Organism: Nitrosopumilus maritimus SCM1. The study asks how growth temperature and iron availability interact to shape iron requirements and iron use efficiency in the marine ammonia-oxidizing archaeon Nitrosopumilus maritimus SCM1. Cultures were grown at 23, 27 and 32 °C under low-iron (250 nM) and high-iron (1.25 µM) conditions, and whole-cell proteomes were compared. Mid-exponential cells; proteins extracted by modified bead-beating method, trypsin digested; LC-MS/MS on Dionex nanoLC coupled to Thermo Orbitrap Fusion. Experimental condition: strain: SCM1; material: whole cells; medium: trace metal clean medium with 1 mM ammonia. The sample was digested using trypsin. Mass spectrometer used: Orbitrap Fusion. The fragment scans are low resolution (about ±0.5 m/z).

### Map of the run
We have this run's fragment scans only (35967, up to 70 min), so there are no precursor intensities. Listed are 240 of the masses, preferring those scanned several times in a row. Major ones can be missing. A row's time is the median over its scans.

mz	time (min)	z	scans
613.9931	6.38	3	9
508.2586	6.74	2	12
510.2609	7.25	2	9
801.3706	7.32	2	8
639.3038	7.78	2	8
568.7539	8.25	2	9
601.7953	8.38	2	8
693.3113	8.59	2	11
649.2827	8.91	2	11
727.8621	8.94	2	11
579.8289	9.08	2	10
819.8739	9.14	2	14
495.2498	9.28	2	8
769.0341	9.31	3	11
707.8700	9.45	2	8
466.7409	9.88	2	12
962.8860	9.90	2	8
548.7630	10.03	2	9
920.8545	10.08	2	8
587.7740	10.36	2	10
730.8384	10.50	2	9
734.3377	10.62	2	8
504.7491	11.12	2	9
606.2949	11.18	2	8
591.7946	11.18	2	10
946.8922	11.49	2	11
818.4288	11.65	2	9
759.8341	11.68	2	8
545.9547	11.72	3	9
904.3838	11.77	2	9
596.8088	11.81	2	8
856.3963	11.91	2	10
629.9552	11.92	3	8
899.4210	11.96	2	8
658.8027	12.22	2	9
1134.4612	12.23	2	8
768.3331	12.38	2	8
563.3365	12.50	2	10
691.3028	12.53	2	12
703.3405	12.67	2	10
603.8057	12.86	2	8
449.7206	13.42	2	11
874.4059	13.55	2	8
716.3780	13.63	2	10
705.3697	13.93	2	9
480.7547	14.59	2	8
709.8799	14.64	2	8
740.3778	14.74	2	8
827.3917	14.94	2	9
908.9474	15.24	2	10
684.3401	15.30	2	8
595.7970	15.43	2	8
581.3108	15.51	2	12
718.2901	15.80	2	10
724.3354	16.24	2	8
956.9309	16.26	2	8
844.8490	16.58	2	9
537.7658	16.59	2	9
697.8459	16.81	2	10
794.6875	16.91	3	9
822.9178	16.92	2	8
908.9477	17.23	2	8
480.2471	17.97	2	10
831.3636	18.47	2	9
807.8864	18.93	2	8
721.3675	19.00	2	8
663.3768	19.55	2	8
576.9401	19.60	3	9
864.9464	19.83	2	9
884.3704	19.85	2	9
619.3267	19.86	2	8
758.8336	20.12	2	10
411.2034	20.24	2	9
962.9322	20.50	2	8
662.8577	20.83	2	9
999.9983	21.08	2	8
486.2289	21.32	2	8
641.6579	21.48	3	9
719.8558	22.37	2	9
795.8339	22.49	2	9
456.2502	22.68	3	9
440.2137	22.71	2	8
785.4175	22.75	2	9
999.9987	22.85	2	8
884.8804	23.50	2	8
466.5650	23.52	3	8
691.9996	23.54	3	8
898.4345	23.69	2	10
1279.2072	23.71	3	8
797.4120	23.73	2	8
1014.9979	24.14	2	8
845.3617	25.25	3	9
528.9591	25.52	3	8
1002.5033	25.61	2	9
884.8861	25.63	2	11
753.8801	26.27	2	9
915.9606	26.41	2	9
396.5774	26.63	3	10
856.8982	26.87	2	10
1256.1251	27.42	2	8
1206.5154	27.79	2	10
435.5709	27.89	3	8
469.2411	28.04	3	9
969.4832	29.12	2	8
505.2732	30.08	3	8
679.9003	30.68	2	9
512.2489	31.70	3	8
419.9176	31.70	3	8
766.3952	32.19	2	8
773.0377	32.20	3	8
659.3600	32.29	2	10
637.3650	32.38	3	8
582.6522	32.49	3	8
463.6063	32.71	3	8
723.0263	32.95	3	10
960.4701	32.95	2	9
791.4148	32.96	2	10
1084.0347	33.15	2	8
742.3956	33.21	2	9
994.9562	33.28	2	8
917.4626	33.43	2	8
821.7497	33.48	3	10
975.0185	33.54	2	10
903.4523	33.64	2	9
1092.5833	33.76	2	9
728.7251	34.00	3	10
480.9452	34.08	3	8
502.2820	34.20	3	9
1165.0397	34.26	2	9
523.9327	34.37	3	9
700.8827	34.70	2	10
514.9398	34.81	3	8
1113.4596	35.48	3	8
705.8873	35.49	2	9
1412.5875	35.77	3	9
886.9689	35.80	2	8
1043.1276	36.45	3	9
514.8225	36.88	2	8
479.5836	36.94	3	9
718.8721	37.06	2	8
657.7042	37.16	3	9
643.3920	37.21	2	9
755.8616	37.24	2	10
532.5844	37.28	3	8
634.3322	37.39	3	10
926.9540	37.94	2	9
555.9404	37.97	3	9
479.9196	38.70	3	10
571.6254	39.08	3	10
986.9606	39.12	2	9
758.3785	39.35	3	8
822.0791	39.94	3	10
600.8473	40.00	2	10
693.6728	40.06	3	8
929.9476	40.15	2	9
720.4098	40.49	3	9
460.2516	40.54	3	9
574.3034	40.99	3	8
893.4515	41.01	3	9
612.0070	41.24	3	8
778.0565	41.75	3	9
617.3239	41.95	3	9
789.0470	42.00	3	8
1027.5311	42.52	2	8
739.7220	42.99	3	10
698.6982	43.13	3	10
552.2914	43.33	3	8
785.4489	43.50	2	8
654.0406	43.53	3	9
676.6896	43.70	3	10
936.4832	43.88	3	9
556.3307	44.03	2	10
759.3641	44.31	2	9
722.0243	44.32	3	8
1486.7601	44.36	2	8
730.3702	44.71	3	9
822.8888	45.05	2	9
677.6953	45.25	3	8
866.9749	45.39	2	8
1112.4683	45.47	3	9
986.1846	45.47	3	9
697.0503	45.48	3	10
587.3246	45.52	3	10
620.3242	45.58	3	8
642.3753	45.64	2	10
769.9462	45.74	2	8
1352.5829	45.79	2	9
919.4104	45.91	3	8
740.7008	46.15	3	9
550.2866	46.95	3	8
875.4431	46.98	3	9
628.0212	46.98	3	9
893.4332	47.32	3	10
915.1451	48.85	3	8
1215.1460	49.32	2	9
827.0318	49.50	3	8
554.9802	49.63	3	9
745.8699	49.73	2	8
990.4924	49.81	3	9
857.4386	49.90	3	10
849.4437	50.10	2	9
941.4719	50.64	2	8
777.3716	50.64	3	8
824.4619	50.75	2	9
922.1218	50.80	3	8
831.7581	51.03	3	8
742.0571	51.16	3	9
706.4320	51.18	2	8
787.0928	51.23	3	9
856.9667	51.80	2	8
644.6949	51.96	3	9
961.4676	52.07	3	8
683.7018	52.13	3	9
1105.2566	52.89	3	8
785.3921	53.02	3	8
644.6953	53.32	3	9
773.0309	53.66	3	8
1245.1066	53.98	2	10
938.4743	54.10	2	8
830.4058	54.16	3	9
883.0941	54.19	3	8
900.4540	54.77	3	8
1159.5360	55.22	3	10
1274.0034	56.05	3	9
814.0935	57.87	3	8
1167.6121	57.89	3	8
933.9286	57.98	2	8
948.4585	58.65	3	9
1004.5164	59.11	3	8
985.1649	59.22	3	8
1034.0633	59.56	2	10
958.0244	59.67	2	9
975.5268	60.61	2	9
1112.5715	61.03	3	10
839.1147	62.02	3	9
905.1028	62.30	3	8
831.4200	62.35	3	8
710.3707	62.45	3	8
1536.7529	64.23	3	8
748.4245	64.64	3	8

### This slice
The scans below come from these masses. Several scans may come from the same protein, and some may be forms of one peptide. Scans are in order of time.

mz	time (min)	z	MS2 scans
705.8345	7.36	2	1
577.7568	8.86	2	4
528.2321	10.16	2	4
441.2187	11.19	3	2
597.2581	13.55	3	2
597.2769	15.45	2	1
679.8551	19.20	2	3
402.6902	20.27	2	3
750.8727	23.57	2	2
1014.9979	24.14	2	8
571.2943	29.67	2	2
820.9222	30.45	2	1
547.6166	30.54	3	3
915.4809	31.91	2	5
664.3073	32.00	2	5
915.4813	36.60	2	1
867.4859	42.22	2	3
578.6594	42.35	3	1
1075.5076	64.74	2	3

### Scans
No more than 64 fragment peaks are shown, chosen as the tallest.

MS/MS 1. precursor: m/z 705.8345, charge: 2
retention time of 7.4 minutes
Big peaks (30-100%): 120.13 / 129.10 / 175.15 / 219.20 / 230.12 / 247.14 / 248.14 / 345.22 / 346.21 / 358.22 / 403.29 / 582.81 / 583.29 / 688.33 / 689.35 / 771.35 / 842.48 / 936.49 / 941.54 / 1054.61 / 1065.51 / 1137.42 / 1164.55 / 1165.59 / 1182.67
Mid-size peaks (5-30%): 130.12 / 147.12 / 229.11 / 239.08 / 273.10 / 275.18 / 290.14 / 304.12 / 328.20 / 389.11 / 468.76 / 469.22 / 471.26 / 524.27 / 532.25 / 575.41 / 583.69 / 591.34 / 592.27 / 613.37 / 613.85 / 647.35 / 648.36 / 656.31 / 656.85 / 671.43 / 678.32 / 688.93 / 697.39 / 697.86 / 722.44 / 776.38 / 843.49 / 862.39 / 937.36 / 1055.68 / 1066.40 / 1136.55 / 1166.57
Call: VFVEC[Carbamidomethyl]EEDKAGK
Confidence: 0.99
Source protein: Uncharacterized protein (Nmar_1483, A9A4S5)
Explained peaks: 120.13 (immonium F), 129.10 (y1-H2O), 147.12 (y1), 219.20 (a2), 229.11 (b2-H2O), 247.14 (b2), 275.18 (y3), 328.20 (b3-H2O), 346.21 (b3), 403.29 (y4), 468.76 (y8 2+), 582.81 (y10 2+), 647.35 (y6), 648.36 (y6 13C), 656.31 (y11 2+), 776.38 (y7), 936.49 (y8), 937.36 (y8 13C), 1065.51 (y9), 1066.40 (y9 13C), 1136.55 (b9), 1164.55 (y10), 1165.59 (y10 13C)

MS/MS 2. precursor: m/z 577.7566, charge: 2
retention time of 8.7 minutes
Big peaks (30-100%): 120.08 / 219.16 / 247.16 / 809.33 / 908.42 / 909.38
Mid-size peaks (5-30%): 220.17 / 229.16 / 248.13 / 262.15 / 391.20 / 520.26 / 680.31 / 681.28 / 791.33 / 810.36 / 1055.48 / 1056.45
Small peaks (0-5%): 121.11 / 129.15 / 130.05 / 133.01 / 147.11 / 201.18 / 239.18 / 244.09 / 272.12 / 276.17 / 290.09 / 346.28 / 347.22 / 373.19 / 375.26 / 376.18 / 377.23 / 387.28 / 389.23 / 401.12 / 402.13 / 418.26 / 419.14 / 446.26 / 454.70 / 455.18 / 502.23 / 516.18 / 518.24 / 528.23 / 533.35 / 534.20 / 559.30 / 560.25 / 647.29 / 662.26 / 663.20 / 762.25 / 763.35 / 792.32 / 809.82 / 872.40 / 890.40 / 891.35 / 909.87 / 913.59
Relative to scan 1, the neutral mass is about 256.16 Da lighter. Shared peaks include scan 1's b2, b3 and y1. Moved by the same mass: scan 1's y6 to 391.20 (y3 here), y7 to 520.26 (y4 here), y8 to 680.31 (y5 here), y9 to 809.33 (y6 here), y10 to 908.42 (y7 here).
Call: VFVEC[Carbamidomethyl]EEDK
Confidence: 0.99
Source protein: Uncharacterized protein (Nmar_1483, A9A4S5)
Explained peaks: 120.08 (immonium F), 129.15 (y1-H2O), 147.11 (y1), 219.16 (a2), 229.16 (b2-H2O), 247.16 (b2), 262.15 (y2), 346.28 (b3), 373.19 (y3-H2O), 391.20 (y3), 454.70 (y7 2+), 520.26 (y4), 528.23 (y8 2+), 663.20 (y5-NH3), 680.31 (y5), 681.28 (y5 13C), 791.33 (y6-H2O), 809.33 (y6), 890.40 (y7-H2O), 908.42 (y7), 909.38 (y7 13C), 1055.48 (y8), 1056.45 (y8 13C)

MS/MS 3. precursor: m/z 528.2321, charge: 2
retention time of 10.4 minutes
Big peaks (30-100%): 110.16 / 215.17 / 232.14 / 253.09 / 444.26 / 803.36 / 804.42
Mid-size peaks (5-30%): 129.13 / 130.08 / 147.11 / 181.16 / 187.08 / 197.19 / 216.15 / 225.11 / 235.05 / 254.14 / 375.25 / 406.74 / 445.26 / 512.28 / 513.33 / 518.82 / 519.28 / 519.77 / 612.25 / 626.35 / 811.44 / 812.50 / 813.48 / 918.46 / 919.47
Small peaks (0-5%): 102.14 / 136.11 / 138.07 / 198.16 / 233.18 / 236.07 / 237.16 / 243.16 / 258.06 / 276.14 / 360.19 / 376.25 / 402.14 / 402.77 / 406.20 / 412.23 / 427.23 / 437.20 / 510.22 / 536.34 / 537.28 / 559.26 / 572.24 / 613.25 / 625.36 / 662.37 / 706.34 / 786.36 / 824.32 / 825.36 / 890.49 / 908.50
Call: HDPFDPDGR
Confidence: 0.99
Source protein: Blue (type 1) copper domain-containing protein (Nmar_0004, A9A4Z5)
Explained peaks: 225.11 (a2), 232.14 (y2), 235.05 (b2-H2O), 253.09 (b2), 427.23 (y4-NH3), 444.26 (y4), 445.26 (y4 13C), 519.28 (prec-H2O 2+), 559.26 (y5), 612.25 (b5), 613.25 (b5 13C), 706.34 (y6), 786.36 (y7-NH3), 803.36 (y7), 804.42 (y7 13C), 824.32 (b7), 825.36 (b7 13C), 918.46 (y8), 919.47 (y8 13C)

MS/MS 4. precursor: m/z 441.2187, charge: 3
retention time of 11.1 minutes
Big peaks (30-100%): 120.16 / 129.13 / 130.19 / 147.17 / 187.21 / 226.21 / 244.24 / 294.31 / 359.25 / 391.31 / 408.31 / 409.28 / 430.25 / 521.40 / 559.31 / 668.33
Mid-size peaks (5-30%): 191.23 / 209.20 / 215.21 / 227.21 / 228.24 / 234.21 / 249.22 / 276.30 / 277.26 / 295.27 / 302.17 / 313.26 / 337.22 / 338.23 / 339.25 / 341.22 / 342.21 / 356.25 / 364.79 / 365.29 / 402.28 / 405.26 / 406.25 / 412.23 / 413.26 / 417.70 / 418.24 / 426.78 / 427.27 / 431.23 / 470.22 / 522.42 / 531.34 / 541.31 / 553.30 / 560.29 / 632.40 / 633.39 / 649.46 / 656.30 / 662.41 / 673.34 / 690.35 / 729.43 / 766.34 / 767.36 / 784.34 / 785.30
Call: KDDAENQLNFK
Confidence: 0.99
Source protein: Uncharacterized protein (Nmar_1483, A9A4S5)
Explained peaks: 120.16 (immonium F), 129.13 (y1-H2O), 147.17 (y1), 226.21 (b2-H2O), 244.24 (b2), 276.30 (y2-H2O), 277.26 (y2-NH3), 294.31 (y2), 337.22 (b6 2+), 341.22 (b3-H2O), 359.25 (b3), 391.31 (y3-NH3), 402.28 (a4), 408.31 (y3), 409.28 (y3 13C), 412.23 (b4-H2O), 430.25 (b4), 431.23 (b4 13C), 521.40 (y4), 522.42 (y4 13C), 541.31 (b5-H2O), 559.31 (b5), 560.29 (b5 13C), 649.46 (y5), 673.34 (b6)

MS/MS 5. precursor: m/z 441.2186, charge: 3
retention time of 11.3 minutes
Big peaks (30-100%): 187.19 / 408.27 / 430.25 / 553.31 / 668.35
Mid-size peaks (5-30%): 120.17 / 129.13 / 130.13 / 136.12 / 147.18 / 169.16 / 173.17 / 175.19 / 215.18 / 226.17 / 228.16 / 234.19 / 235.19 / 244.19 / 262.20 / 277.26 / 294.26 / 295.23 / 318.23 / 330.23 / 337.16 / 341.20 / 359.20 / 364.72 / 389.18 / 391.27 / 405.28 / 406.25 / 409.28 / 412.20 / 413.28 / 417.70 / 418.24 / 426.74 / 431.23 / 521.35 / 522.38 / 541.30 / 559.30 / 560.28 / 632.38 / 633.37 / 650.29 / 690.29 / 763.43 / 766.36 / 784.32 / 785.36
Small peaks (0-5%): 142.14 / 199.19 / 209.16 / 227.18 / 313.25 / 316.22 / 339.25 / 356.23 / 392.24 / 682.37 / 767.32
Same precursor as scan 4 and at about the same time. The peaks in common include scan 4's b3, b4, b5, b6 2+, y1, y2, y3 and y4.
Call: KDDAENQLNFK
Confidence: 0.99
Source protein: Uncharacterized protein (Nmar_1483, A9A4S5)
Explained peaks: 120.17 (immonium F), 129.13 (y1-H2O), 147.18 (y1), 226.17 (b2-H2O), 244.19 (b2), 294.26 (y2), 337.16 (b6 2+), 341.20 (b3-H2O), 359.20 (b3), 391.27 (y3-NH3), 408.27 (y3), 409.28 (y3 13C), 412.20 (b4-H2O), 430.25 (b4), 431.23 (b4 13C), 521.35 (y4), 522.38 (y4 13C), 541.30 (b5-H2O), 559.30 (b5), 560.28 (b5 13C), 632.38 (y5-NH3), 763.43 (y6), 784.32 (b7-NH3), 785.36 (b7-NH3 13C)

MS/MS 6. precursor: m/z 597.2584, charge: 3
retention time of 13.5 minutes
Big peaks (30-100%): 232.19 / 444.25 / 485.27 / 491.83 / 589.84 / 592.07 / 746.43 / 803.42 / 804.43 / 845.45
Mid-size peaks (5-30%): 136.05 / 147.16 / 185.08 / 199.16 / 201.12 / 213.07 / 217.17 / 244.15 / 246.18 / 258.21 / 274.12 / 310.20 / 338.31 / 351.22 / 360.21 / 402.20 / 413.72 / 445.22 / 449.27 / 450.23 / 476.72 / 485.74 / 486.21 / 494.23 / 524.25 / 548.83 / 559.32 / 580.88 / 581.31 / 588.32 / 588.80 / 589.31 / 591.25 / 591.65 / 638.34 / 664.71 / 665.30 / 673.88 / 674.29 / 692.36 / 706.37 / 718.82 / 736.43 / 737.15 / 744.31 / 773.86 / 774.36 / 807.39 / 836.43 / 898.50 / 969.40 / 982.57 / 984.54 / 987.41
Against scan 3, the neutral mass is about 734.30 Da heavier. Recurring here: that scan's y2, y4, y5, y6 and y7. Moved by the same mass: that scan's b2 to 987.41 (b8 here).
Call: ENYGDRHDPFDPDGR
Confidence: 0.99
Source protein: Blue (type 1) copper domain-containing protein (Nmar_0004, A9A4Z5)
Explained peaks: 136.05 (immonium Y), 232.19 (y2), 244.15 (b2), 402.20 (y7 2+), 444.25 (y4), 445.22 (y4 13C), 485.27 (b8-H2O 2+), 494.23 (b8 2+), 559.32 (y5), 673.88 (b11 2+), 692.36 (y12 2+), 706.37 (y6), 773.86 (y13 2+), 803.42 (y7), 804.43 (y7 13C), 969.40 (b8-H2O), 987.41 (b8)

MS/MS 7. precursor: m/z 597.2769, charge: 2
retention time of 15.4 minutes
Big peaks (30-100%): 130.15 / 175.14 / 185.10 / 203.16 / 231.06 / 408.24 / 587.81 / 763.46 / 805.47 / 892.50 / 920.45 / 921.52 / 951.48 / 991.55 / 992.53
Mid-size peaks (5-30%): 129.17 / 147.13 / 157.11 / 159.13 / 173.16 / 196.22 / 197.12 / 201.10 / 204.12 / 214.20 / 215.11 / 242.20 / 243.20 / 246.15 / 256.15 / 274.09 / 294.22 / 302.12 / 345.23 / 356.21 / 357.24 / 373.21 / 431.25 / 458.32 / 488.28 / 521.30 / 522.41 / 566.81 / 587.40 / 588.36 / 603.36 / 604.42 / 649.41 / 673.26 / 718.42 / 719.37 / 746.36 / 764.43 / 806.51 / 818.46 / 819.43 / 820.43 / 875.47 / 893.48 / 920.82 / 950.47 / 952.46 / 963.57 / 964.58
Compared with scan 5, the neutral mass is about 128.09 Da lighter. Shared peaks include that scan's y1, y2, y3, y4 and y6. Moved by the same mass: that scan's b3 to 231.06 (b2 here), b4 to 302.12 (b3 here), b5 to 431.25 (b4 here).
Call: DDAENQLNFK
Confidence: 0.99
Source protein: Uncharacterized protein (Nmar_1483, A9A4S5)
Explained peaks: 129.17 (y1-H2O), 130.15 (y1-NH3), 147.13 (y1), 203.16 (a2), 231.06 (b2), 274.09 (a3), 294.22 (y2), 302.12 (b3), 408.24 (y3), 431.25 (b4), 521.30 (y4), 587.81 (prec-H2O 2+), 649.41 (y5), 673.26 (b6), 746.36 (y6-NH3), 763.46 (y6), 764.43 (y6 13C), 875.47 (y7-NH3), 892.50 (y7), 893.48 (y7 13C), 963.57 (y8), 964.58 (y8 13C)

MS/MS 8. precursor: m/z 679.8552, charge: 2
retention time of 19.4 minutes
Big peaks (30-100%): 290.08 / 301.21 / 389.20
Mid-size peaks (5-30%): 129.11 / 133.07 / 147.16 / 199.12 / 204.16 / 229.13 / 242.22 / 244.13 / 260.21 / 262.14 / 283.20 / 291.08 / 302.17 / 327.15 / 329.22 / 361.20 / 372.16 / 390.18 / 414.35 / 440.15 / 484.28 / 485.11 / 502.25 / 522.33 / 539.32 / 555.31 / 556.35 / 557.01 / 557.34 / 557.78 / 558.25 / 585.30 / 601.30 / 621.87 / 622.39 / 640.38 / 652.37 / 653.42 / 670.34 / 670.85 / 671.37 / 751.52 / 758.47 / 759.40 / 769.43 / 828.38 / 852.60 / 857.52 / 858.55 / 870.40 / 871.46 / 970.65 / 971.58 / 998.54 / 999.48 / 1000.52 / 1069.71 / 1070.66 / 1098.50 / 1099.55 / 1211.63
Call: C[Carbamidomethyl]EVLVNETIPGK
Confidence: 0.99
Source protein: Uncharacterized protein (Nmar_1483, A9A4S5)
Explained peaks: 129.11 (y1-H2O), 133.07 (a1), 147.16 (y1), 204.16 (y2), 262.14 (a2), 283.20 (y3-H2O), 290.08 (b2), 301.21 (y3), 361.20 (a3), 372.16 (b3-NH3), 389.20 (b3), 390.18 (b3 13C), 414.35 (y4), 484.28 (b4-H2O), 502.25 (b4), 601.30 (b5), 670.85 (prec-H2O 2+), 758.47 (y7), 759.40 (y7 13C), 857.52 (y8), 858.55 (y8 13C), 970.65 (y9), 971.58 (y9 13C), 1069.71 (y10), 1070.66 (y10 13C)

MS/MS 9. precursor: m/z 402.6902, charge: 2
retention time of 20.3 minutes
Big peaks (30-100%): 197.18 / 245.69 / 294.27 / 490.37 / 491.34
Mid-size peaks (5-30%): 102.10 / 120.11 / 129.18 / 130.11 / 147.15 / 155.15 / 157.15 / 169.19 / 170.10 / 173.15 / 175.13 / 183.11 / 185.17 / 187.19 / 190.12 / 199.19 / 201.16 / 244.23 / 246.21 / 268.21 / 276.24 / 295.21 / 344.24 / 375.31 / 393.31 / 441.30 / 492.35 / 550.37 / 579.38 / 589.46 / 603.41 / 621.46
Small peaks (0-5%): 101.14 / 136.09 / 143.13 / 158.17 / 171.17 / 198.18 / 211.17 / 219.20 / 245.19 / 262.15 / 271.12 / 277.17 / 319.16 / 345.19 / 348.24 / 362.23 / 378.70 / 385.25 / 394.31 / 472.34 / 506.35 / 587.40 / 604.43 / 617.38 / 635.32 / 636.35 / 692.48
Call: no peptide assigned

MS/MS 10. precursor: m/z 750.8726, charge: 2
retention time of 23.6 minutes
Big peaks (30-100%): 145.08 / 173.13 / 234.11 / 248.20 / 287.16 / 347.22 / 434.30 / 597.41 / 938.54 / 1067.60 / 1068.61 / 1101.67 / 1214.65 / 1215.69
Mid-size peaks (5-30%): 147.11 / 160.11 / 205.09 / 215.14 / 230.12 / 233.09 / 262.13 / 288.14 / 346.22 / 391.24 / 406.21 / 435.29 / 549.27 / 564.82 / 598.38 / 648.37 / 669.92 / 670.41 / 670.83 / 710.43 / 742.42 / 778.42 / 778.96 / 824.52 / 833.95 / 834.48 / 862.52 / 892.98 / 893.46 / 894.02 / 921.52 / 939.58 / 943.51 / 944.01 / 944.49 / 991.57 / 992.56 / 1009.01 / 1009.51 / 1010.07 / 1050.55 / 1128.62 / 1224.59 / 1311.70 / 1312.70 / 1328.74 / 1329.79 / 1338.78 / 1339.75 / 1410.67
Call: TANFENNIYSVTK
Confidence: 0.99
Source protein: Uncharacterized protein (Nmar_1483, A9A4S5)
Explained peaks: 145.08 (a2), 147.11 (y1), 173.13 (b2), 230.12 (y2-H2O), 248.20 (y2), 287.16 (b3), 347.22 (y3), 406.21 (a4), 434.30 (y4), 435.29 (y4 13C), 597.41 (y5), 598.38 (y5 13C), 710.43 (y6), 824.52 (y7), 921.52 (y8-NH3), 938.54 (y8), 939.58 (y8 13C), 1050.55 (y9-NH3 or b9-NH3), 1067.60 (y9), 1068.61 (y9 13C), 1214.65 (y10), 1215.69 (y10 13C), 1311.70 (y11-NH3), 1328.74 (y11), 1329.79 (y11 13C)

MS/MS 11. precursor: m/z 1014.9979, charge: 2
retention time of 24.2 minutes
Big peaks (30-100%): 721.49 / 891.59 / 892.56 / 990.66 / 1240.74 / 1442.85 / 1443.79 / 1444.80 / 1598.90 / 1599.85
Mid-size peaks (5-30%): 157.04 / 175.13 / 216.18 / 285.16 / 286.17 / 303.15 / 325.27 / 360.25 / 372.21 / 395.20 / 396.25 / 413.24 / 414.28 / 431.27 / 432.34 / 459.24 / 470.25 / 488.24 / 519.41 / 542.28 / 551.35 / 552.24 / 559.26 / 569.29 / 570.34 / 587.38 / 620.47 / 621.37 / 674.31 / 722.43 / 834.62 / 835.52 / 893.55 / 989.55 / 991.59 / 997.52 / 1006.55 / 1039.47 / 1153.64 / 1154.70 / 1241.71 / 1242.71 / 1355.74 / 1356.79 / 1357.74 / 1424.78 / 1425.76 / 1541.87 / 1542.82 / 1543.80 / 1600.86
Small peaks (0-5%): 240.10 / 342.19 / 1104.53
Call: GASSQGVSDSYVGLTTSGSIR
Confidence: 0.99
Source protein: Blue (type 1) copper domain-containing protein (Nmar_0004, A9A4Z5)
Explained peaks: 175.13 (y1), 216.18 (b3), 285.16 (b4-H2O), 303.15 (b4), 413.24 (b5-H2O), 431.27 (b5), 432.34 (y4), 470.25 (b6-H2O), 488.24 (b6), 519.41 (y5), 559.26 (a7), 569.29 (b7-H2O), 587.38 (b7), 620.47 (y6), 621.37 (y6 13C), 674.31 (b8), 721.49 (y7), 722.43 (y7 13C), 834.62 (y8), 835.52 (y8 13C), 891.59 (y9), 892.56 (y9 13C), 990.66 (y10), 991.59 (y10 13C), 1039.47 (b11), 1153.64 (y11), 1240.74 (y12), 1241.71 (y12 13C), 1355.74 (y13), 1356.79 (y13 13C), 1424.78 (y14-H2O), 1442.85 (y14), 1443.79 (y14 13C), 1541.87 (y15), 1598.90 (y16)

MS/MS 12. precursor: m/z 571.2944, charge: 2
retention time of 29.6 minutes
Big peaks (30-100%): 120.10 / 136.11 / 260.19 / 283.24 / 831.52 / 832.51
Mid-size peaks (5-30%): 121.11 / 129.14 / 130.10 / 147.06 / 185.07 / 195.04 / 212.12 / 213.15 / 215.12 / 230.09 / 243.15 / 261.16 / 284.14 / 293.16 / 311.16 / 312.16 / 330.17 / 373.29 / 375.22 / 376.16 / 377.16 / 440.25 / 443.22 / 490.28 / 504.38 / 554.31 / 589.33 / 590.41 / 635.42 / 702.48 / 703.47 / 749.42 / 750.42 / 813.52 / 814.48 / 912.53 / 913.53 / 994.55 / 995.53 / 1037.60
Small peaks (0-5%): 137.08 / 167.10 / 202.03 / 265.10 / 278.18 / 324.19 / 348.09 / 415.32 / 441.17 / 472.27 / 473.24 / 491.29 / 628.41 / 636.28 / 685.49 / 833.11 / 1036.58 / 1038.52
Call: FYEIVDDIK
Confidence: 0.99
Source protein: Uncharacterized protein (Nmar_1483, A9A4S5)
Explained peaks: 129.14 (y1-H2O), 136.11 (immonium Y), 147.06 (y1), 243.15 (y2-NH3), 260.19 (y2), 283.24 (a2), 293.16 (b2-H2O), 311.16 (b2), 375.22 (y3), 440.25 (b3), 441.17 (b3 13C), 472.27 (y4-H2O), 473.24 (y4-NH3), 490.28 (y4), 491.29 (y4 13C), 589.33 (y5), 590.41 (y5 13C), 685.49 (y6-NH3), 702.48 (y6), 703.47 (y6 13C), 749.42 (b6-H2O), 750.42 (b6-H2O 13C), 813.52 (y7-H2O), 831.52 (y7), 832.51 (y7 13C), 994.55 (y8), 995.53 (b8)

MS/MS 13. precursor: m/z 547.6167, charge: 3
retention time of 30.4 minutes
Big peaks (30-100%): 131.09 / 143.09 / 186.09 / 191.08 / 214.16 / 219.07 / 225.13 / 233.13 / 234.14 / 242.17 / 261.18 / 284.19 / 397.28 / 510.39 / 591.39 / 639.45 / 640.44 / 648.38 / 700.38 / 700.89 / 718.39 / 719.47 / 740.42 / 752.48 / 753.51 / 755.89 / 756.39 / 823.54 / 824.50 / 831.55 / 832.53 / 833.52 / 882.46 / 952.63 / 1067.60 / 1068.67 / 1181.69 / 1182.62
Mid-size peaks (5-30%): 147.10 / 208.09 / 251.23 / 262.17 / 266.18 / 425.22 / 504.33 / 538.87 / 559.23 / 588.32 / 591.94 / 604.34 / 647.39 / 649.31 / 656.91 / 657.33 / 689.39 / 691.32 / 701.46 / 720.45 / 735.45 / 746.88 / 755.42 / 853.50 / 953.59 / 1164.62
Call: LQSMNDEALELLHK
Confidence: 0.99
Source protein: Uncharacterized protein (Nmar_1483, A9A4S5)
Explained peaks: 147.10 (y1), 214.16 (a2), 242.17 (b2), 266.18 (y2-H2O), 284.19 (y2), 397.28 (y3), 510.39 (y4), 591.39 (y10 2+), 639.45 (y5), 640.44 (y5 13C), 656.91 (y11 2+), 689.39 (b6), 700.38 (y12 2+), 735.45 (y6-NH3), 752.48 (y6), 753.51 (y6 13C), 755.42 (y13-H2O 2+), 823.54 (y7), 824.50 (y7 13C), 952.63 (y8), 953.59 (y8 13C), 1067.60 (y9), 1164.62 (y10-NH3), 1181.69 (y10), 1182.62 (y10 13C)

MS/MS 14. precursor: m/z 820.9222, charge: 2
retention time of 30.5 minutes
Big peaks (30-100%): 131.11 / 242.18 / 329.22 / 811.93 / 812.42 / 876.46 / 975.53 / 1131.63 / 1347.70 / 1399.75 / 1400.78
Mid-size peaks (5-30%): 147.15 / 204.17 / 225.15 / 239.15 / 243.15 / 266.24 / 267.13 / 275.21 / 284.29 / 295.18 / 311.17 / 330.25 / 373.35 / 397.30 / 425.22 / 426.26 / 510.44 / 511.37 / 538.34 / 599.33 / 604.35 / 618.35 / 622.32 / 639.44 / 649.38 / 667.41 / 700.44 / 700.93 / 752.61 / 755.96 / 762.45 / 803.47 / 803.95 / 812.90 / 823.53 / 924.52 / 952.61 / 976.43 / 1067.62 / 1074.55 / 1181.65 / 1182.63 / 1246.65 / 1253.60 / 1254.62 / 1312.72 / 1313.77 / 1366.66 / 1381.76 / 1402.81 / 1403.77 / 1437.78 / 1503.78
The same neutral mass as scan 13, in a different charge state and at about the same time. Recurring here: scan 13's y4, y5, y6, y7, y8, y9, y10 and y12 2+.
Call: LQSMNDEALELLHK
Confidence: 0.99
Source protein: Uncharacterized protein (Nmar_1483, A9A4S5)
Explained peaks: 147.15 (y1), 225.15 (b2-NH3), 242.18 (b2), 266.24 (y2-H2O), 267.13 (y2-NH3), 284.29 (y2), 311.17 (b3-H2O), 329.22 (b3), 397.30 (y3), 510.44 (y4), 622.32 (y5-NH3), 639.44 (y5), 700.44 (y12 2+), 752.61 (y6), 811.93 (prec-H2O 2+), 823.53 (y7), 952.61 (y8), 1067.62 (y9), 1131.63 (b10), 1181.65 (y10), 1182.63 (y10 13C), 1312.72 (y11), 1313.77 (y11 13C), 1381.76 (y12-H2O), 1399.75 (y12), 1400.78 (y12 13C)

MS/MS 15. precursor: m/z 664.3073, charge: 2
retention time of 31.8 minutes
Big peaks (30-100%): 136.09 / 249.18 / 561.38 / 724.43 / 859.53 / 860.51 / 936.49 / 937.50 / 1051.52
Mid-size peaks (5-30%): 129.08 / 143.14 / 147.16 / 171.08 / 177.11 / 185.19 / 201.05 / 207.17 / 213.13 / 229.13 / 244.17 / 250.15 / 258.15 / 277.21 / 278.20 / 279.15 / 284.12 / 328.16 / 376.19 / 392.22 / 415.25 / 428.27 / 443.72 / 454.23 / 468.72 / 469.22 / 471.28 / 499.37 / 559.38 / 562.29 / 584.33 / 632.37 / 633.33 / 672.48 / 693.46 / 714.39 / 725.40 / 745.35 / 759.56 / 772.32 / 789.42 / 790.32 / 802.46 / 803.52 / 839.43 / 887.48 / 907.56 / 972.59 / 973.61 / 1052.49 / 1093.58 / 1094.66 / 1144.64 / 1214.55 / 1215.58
Call: LYDPDYPWMK
Confidence: 0.99
Source protein: Blue (type 1) copper domain-containing protein (Nmar_0004, A9A4Z5)
Explained peaks: 129.08 (y1-H2O), 136.09 (immonium Y), 147.16 (y1), 249.18 (a2), 277.21 (b2), 278.20 (y2), 392.22 (b3), 468.72 (y7 2+), 471.28 (b4-H2O), 561.38 (y4), 562.29 (y4 13C), 724.43 (y5), 725.40 (y5 13C), 839.43 (y6), 936.49 (y7), 937.50 (y7 13C), 1051.52 (y8), 1052.49 (y8 13C), 1214.55 (y9), 1215.58 (y9 13C)

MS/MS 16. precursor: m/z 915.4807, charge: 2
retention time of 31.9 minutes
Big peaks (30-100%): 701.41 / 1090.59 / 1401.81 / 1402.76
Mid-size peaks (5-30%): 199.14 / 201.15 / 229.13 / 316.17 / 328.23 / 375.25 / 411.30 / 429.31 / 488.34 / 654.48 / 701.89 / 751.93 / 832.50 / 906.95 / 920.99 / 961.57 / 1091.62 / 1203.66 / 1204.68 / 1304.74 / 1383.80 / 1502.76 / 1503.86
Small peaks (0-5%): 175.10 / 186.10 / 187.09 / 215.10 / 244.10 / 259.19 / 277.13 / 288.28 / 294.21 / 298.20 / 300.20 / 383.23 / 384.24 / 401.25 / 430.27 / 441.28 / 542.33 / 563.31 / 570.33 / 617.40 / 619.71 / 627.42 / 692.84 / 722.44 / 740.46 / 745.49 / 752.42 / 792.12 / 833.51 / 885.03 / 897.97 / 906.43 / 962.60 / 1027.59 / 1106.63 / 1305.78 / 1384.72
Call: IDVTPTIEESQELSIR
Confidence: 0.99
Source protein: Blue (type 1) copper domain-containing protein (Nmar_0004, A9A4Z5)
Explained peaks: 175.10 (y1), 201.15 (a2), 229.13 (b2), 288.28 (y2), 300.20 (a3), 328.23 (b3), 375.25 (y3), 401.25 (a4), 411.30 (b4-H2O), 429.31 (b4), 430.27 (b4 13C), 488.34 (y4), 617.40 (y5), 627.42 (b6), 701.41 (y12 2+), 722.44 (b7-H2O), 740.46 (b7), 745.49 (y6), 751.93 (y13 2+), 832.50 (y7), 833.51 (y7 13C), 961.57 (y8), 962.60 (y8 13C), 1090.59 (y9), 1091.62 (y9 13C), 1203.66 (y10), 1204.68 (y10 13C), 1304.74 (y11), 1305.78 (y11 13C), 1383.80 (y12-H2O), 1401.81 (y12), 1402.76 (y12 13C), 1502.76 (y13), 1503.86 (y13 13C)

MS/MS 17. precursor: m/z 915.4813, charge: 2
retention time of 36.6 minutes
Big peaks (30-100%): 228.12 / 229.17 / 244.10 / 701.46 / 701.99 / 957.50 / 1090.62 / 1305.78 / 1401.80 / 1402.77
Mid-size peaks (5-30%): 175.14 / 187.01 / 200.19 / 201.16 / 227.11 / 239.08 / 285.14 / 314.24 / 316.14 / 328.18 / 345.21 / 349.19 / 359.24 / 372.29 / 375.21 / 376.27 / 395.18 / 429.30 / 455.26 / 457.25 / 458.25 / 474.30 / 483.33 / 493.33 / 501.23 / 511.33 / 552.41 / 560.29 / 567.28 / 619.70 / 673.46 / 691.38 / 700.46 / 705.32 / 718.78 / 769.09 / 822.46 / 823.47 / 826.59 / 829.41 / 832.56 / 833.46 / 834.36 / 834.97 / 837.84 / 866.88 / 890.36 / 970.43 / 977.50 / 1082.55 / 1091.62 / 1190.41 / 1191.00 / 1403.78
Same precursor as scan 16, but 5 min later. The peaks in common include scan 16's b3, b4, y1, y3, y7, y9, y12 and y12 2+.
Call: IDVTPTIEESQELSIR
Confidence: 0.90
Source protein: Blue (type 1) copper domain-containing protein (Nmar_0004, A9A4Z5)
Explained peaks: 175.14 (y1), 201.16 (a2), 328.18 (b3), 375.21 (y3), 429.30 (b4), 701.46 (y12 2+), 832.56 (y7), 1090.62 (y9), 1091.62 (y9 13C), 1401.80 (y12)

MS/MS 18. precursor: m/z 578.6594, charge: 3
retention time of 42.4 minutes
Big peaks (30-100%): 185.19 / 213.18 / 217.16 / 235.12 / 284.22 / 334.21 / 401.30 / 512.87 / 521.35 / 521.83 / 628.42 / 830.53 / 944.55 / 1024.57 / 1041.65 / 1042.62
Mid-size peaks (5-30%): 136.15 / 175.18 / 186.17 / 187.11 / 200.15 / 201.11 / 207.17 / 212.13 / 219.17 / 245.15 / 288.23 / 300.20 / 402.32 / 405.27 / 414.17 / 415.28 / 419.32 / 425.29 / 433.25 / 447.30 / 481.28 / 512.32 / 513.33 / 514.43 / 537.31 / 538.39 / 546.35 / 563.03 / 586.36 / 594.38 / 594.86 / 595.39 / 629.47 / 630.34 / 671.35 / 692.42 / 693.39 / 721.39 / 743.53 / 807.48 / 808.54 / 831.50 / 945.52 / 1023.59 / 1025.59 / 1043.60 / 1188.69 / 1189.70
Call: IVAYVFPNSDNLILR
Confidence: 0.99
Source protein: Blue (type 1) copper domain-containing protein (Nmar_0004, A9A4Z5)
Explained peaks: 136.15 (immonium Y), 175.18 (y1), 185.19 (a2), 213.18 (b2), 284.22 (b3), 288.23 (y2), 401.30 (y3), 402.32 (y3 13C), 419.32 (a4), 447.30 (b4), 512.32 (y9-H2O 2+), 514.43 (y4), 521.35 (y9 2+), 546.35 (b5), 594.86 (y10 2+), 628.42 (y5), 629.47 (y5 13C), 693.39 (b6), 743.53 (y6), 830.53 (y7), 831.50 (y7 13C), 944.55 (y8), 945.52 (y8 13C), 1023.59 (y9-H2O), 1041.65 (y9), 1042.62 (y9 13C), 1188.69 (y10), 1189.70 (y10 13C)

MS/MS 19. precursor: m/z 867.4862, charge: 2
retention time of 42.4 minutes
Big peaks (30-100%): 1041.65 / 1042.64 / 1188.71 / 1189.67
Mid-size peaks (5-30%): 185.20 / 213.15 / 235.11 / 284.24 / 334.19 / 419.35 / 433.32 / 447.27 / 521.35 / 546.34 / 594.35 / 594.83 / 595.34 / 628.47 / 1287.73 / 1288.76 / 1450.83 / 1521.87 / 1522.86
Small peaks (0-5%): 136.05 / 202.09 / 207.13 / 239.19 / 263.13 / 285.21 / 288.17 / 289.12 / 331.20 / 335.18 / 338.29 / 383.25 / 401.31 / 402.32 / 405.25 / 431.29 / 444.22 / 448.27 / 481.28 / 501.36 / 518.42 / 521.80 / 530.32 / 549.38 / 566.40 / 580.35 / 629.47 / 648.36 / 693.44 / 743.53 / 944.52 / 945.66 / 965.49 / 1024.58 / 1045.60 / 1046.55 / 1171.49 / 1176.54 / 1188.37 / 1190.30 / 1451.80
Same neutral mass as scan 18, at another charge and at about the same time. The peaks in common include that scan's y3, y5, y6, y8, y9, y9 2+, y10 and y10 2+.
Call: IVAYVFPNSDNLILR
Confidence: 0.99
Source protein: Blue (type 1) copper domain-containing protein (Nmar_0004, A9A4Z5)
Explained peaks: 136.05 (immonium Y), 185.20 (a2), 213.15 (b2), 284.24 (b3), 401.31 (y3), 419.35 (a4), 447.27 (b4), 448.27 (b4 13C), 518.42 (a5), 521.35 (y9 2+), 546.34 (b5), 594.83 (y10 2+), 628.47 (y5), 629.47 (y5 13C), 693.44 (b6), 743.53 (y6), 944.52 (y8), 945.66 (y8 13C), 1041.65 (y9), 1042.64 (y9 13C), 1188.71 (y10), 1189.67 (y10 13C), 1287.73 (y11), 1288.76 (y11 13C), 1450.83 (y12), 1451.80 (y12 13C), 1521.87 (y13), 1522.86 (y13 13C)

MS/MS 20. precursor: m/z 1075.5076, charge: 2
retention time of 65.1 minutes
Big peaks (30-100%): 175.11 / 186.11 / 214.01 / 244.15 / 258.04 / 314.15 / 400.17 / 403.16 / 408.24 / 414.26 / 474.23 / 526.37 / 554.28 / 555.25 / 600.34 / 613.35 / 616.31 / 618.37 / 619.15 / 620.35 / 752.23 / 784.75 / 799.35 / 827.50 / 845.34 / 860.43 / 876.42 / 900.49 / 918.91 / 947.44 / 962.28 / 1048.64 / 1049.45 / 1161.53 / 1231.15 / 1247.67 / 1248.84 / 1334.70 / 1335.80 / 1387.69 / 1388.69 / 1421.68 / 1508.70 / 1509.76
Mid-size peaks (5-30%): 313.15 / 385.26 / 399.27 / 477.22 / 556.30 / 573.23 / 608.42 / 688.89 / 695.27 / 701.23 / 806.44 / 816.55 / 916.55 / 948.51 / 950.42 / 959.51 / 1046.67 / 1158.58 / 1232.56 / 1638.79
Call: INGDIESSSGFDTTISFFGR
Confidence: 0.99
Source protein: Blue (type 1) copper domain-containing protein (Nmar_0004, A9A4Z5)
Explained peaks: 175.11 (y1), 400.17 (b4), 526.37 (y4), 613.35 (y5), 799.35 (b8-NH3), 816.55 (b8), 827.50 (y7), 962.28 (y18 2+), 1247.67 (y11), 1248.84 (y11 13C), 1334.70 (y12), 1335.80 (y12 13C), 1421.68 (y13), 1508.70 (y14), 1509.76 (y14 13C)

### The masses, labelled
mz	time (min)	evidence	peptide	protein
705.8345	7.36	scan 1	VFVEC[Carbamidomethyl]EEDKAGK	Uncharacterized protein (A9A4S5)
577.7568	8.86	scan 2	VFVEC[Carbamidomethyl]EEDK	Uncharacterized protein (A9A4S5)
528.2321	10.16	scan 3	HDPFDPDGR	Blue (type 1) copper domain-containing protein (A9A4Z5)
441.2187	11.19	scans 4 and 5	KDDAENQLNFK	Uncharacterized protein (A9A4S5)
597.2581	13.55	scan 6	ENYGDRHDPFDPDGR	Blue (type 1) copper domain-containing protein (A9A4Z5)
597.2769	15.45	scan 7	DDAENQLNFK	Uncharacterized protein (A9A4S5)
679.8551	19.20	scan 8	C[Carbamidomethyl]EVLVNETIPGK	Uncharacterized protein (A9A4S5)
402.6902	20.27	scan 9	unlabelled	-
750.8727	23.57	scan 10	TANFENNIYSVTK	Uncharacterized protein (A9A4S5)
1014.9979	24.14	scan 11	GASSQGVSDSYVGLTTSGSIR	Blue (type 1) copper domain-containing protein (A9A4Z5)
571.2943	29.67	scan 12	FYEIVDDIK	Uncharacterized protein (A9A4S5)
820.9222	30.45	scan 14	LQSMNDEALELLHK	Uncharacterized protein (A9A4S5)
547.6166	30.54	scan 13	LQSMNDEALELLHK	Uncharacterized protein (A9A4S5)
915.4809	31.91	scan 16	IDVTPTIEESQELSIR	Blue (type 1) copper domain-containing protein (A9A4Z5)
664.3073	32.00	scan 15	LYDPDYPWMK	Blue (type 1) copper domain-containing protein (A9A4Z5)
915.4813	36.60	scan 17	IDVTPTIEESQELSIR	Blue (type 1) copper domain-containing protein (A9A4Z5)
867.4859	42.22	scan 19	IVAYVFPNSDNLILR	Blue (type 1) copper domain-containing protein (A9A4Z5)
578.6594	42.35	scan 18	IVAYVFPNSDNLILR	Blue (type 1) copper domain-containing protein (A9A4Z5)
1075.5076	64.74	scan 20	INGDIESSSGFDTTISFFGR	Blue (type 1) copper domain-containing protein (A9A4Z5)

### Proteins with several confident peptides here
- Scans 1, 2, 4, 5, 7, 8, 10, 12, 13 and 14: 8 peptides of Uncharacterized protein (Nmar_1483, A9A4S5). These scans cover residues 52-77, 94-105, 142-150 and 185-208 of its 209 residues.
- Scans 3, 6, 11, 15, 16, 17, 18, 19 and 20: 7 peptides of Blue (type 1) copper domain-containing protein (Nmar_0004, A9A4Z5). These scans cover residues 99-118, 156-171, 175-195, 229-243 and 267-291 of its 298 residues.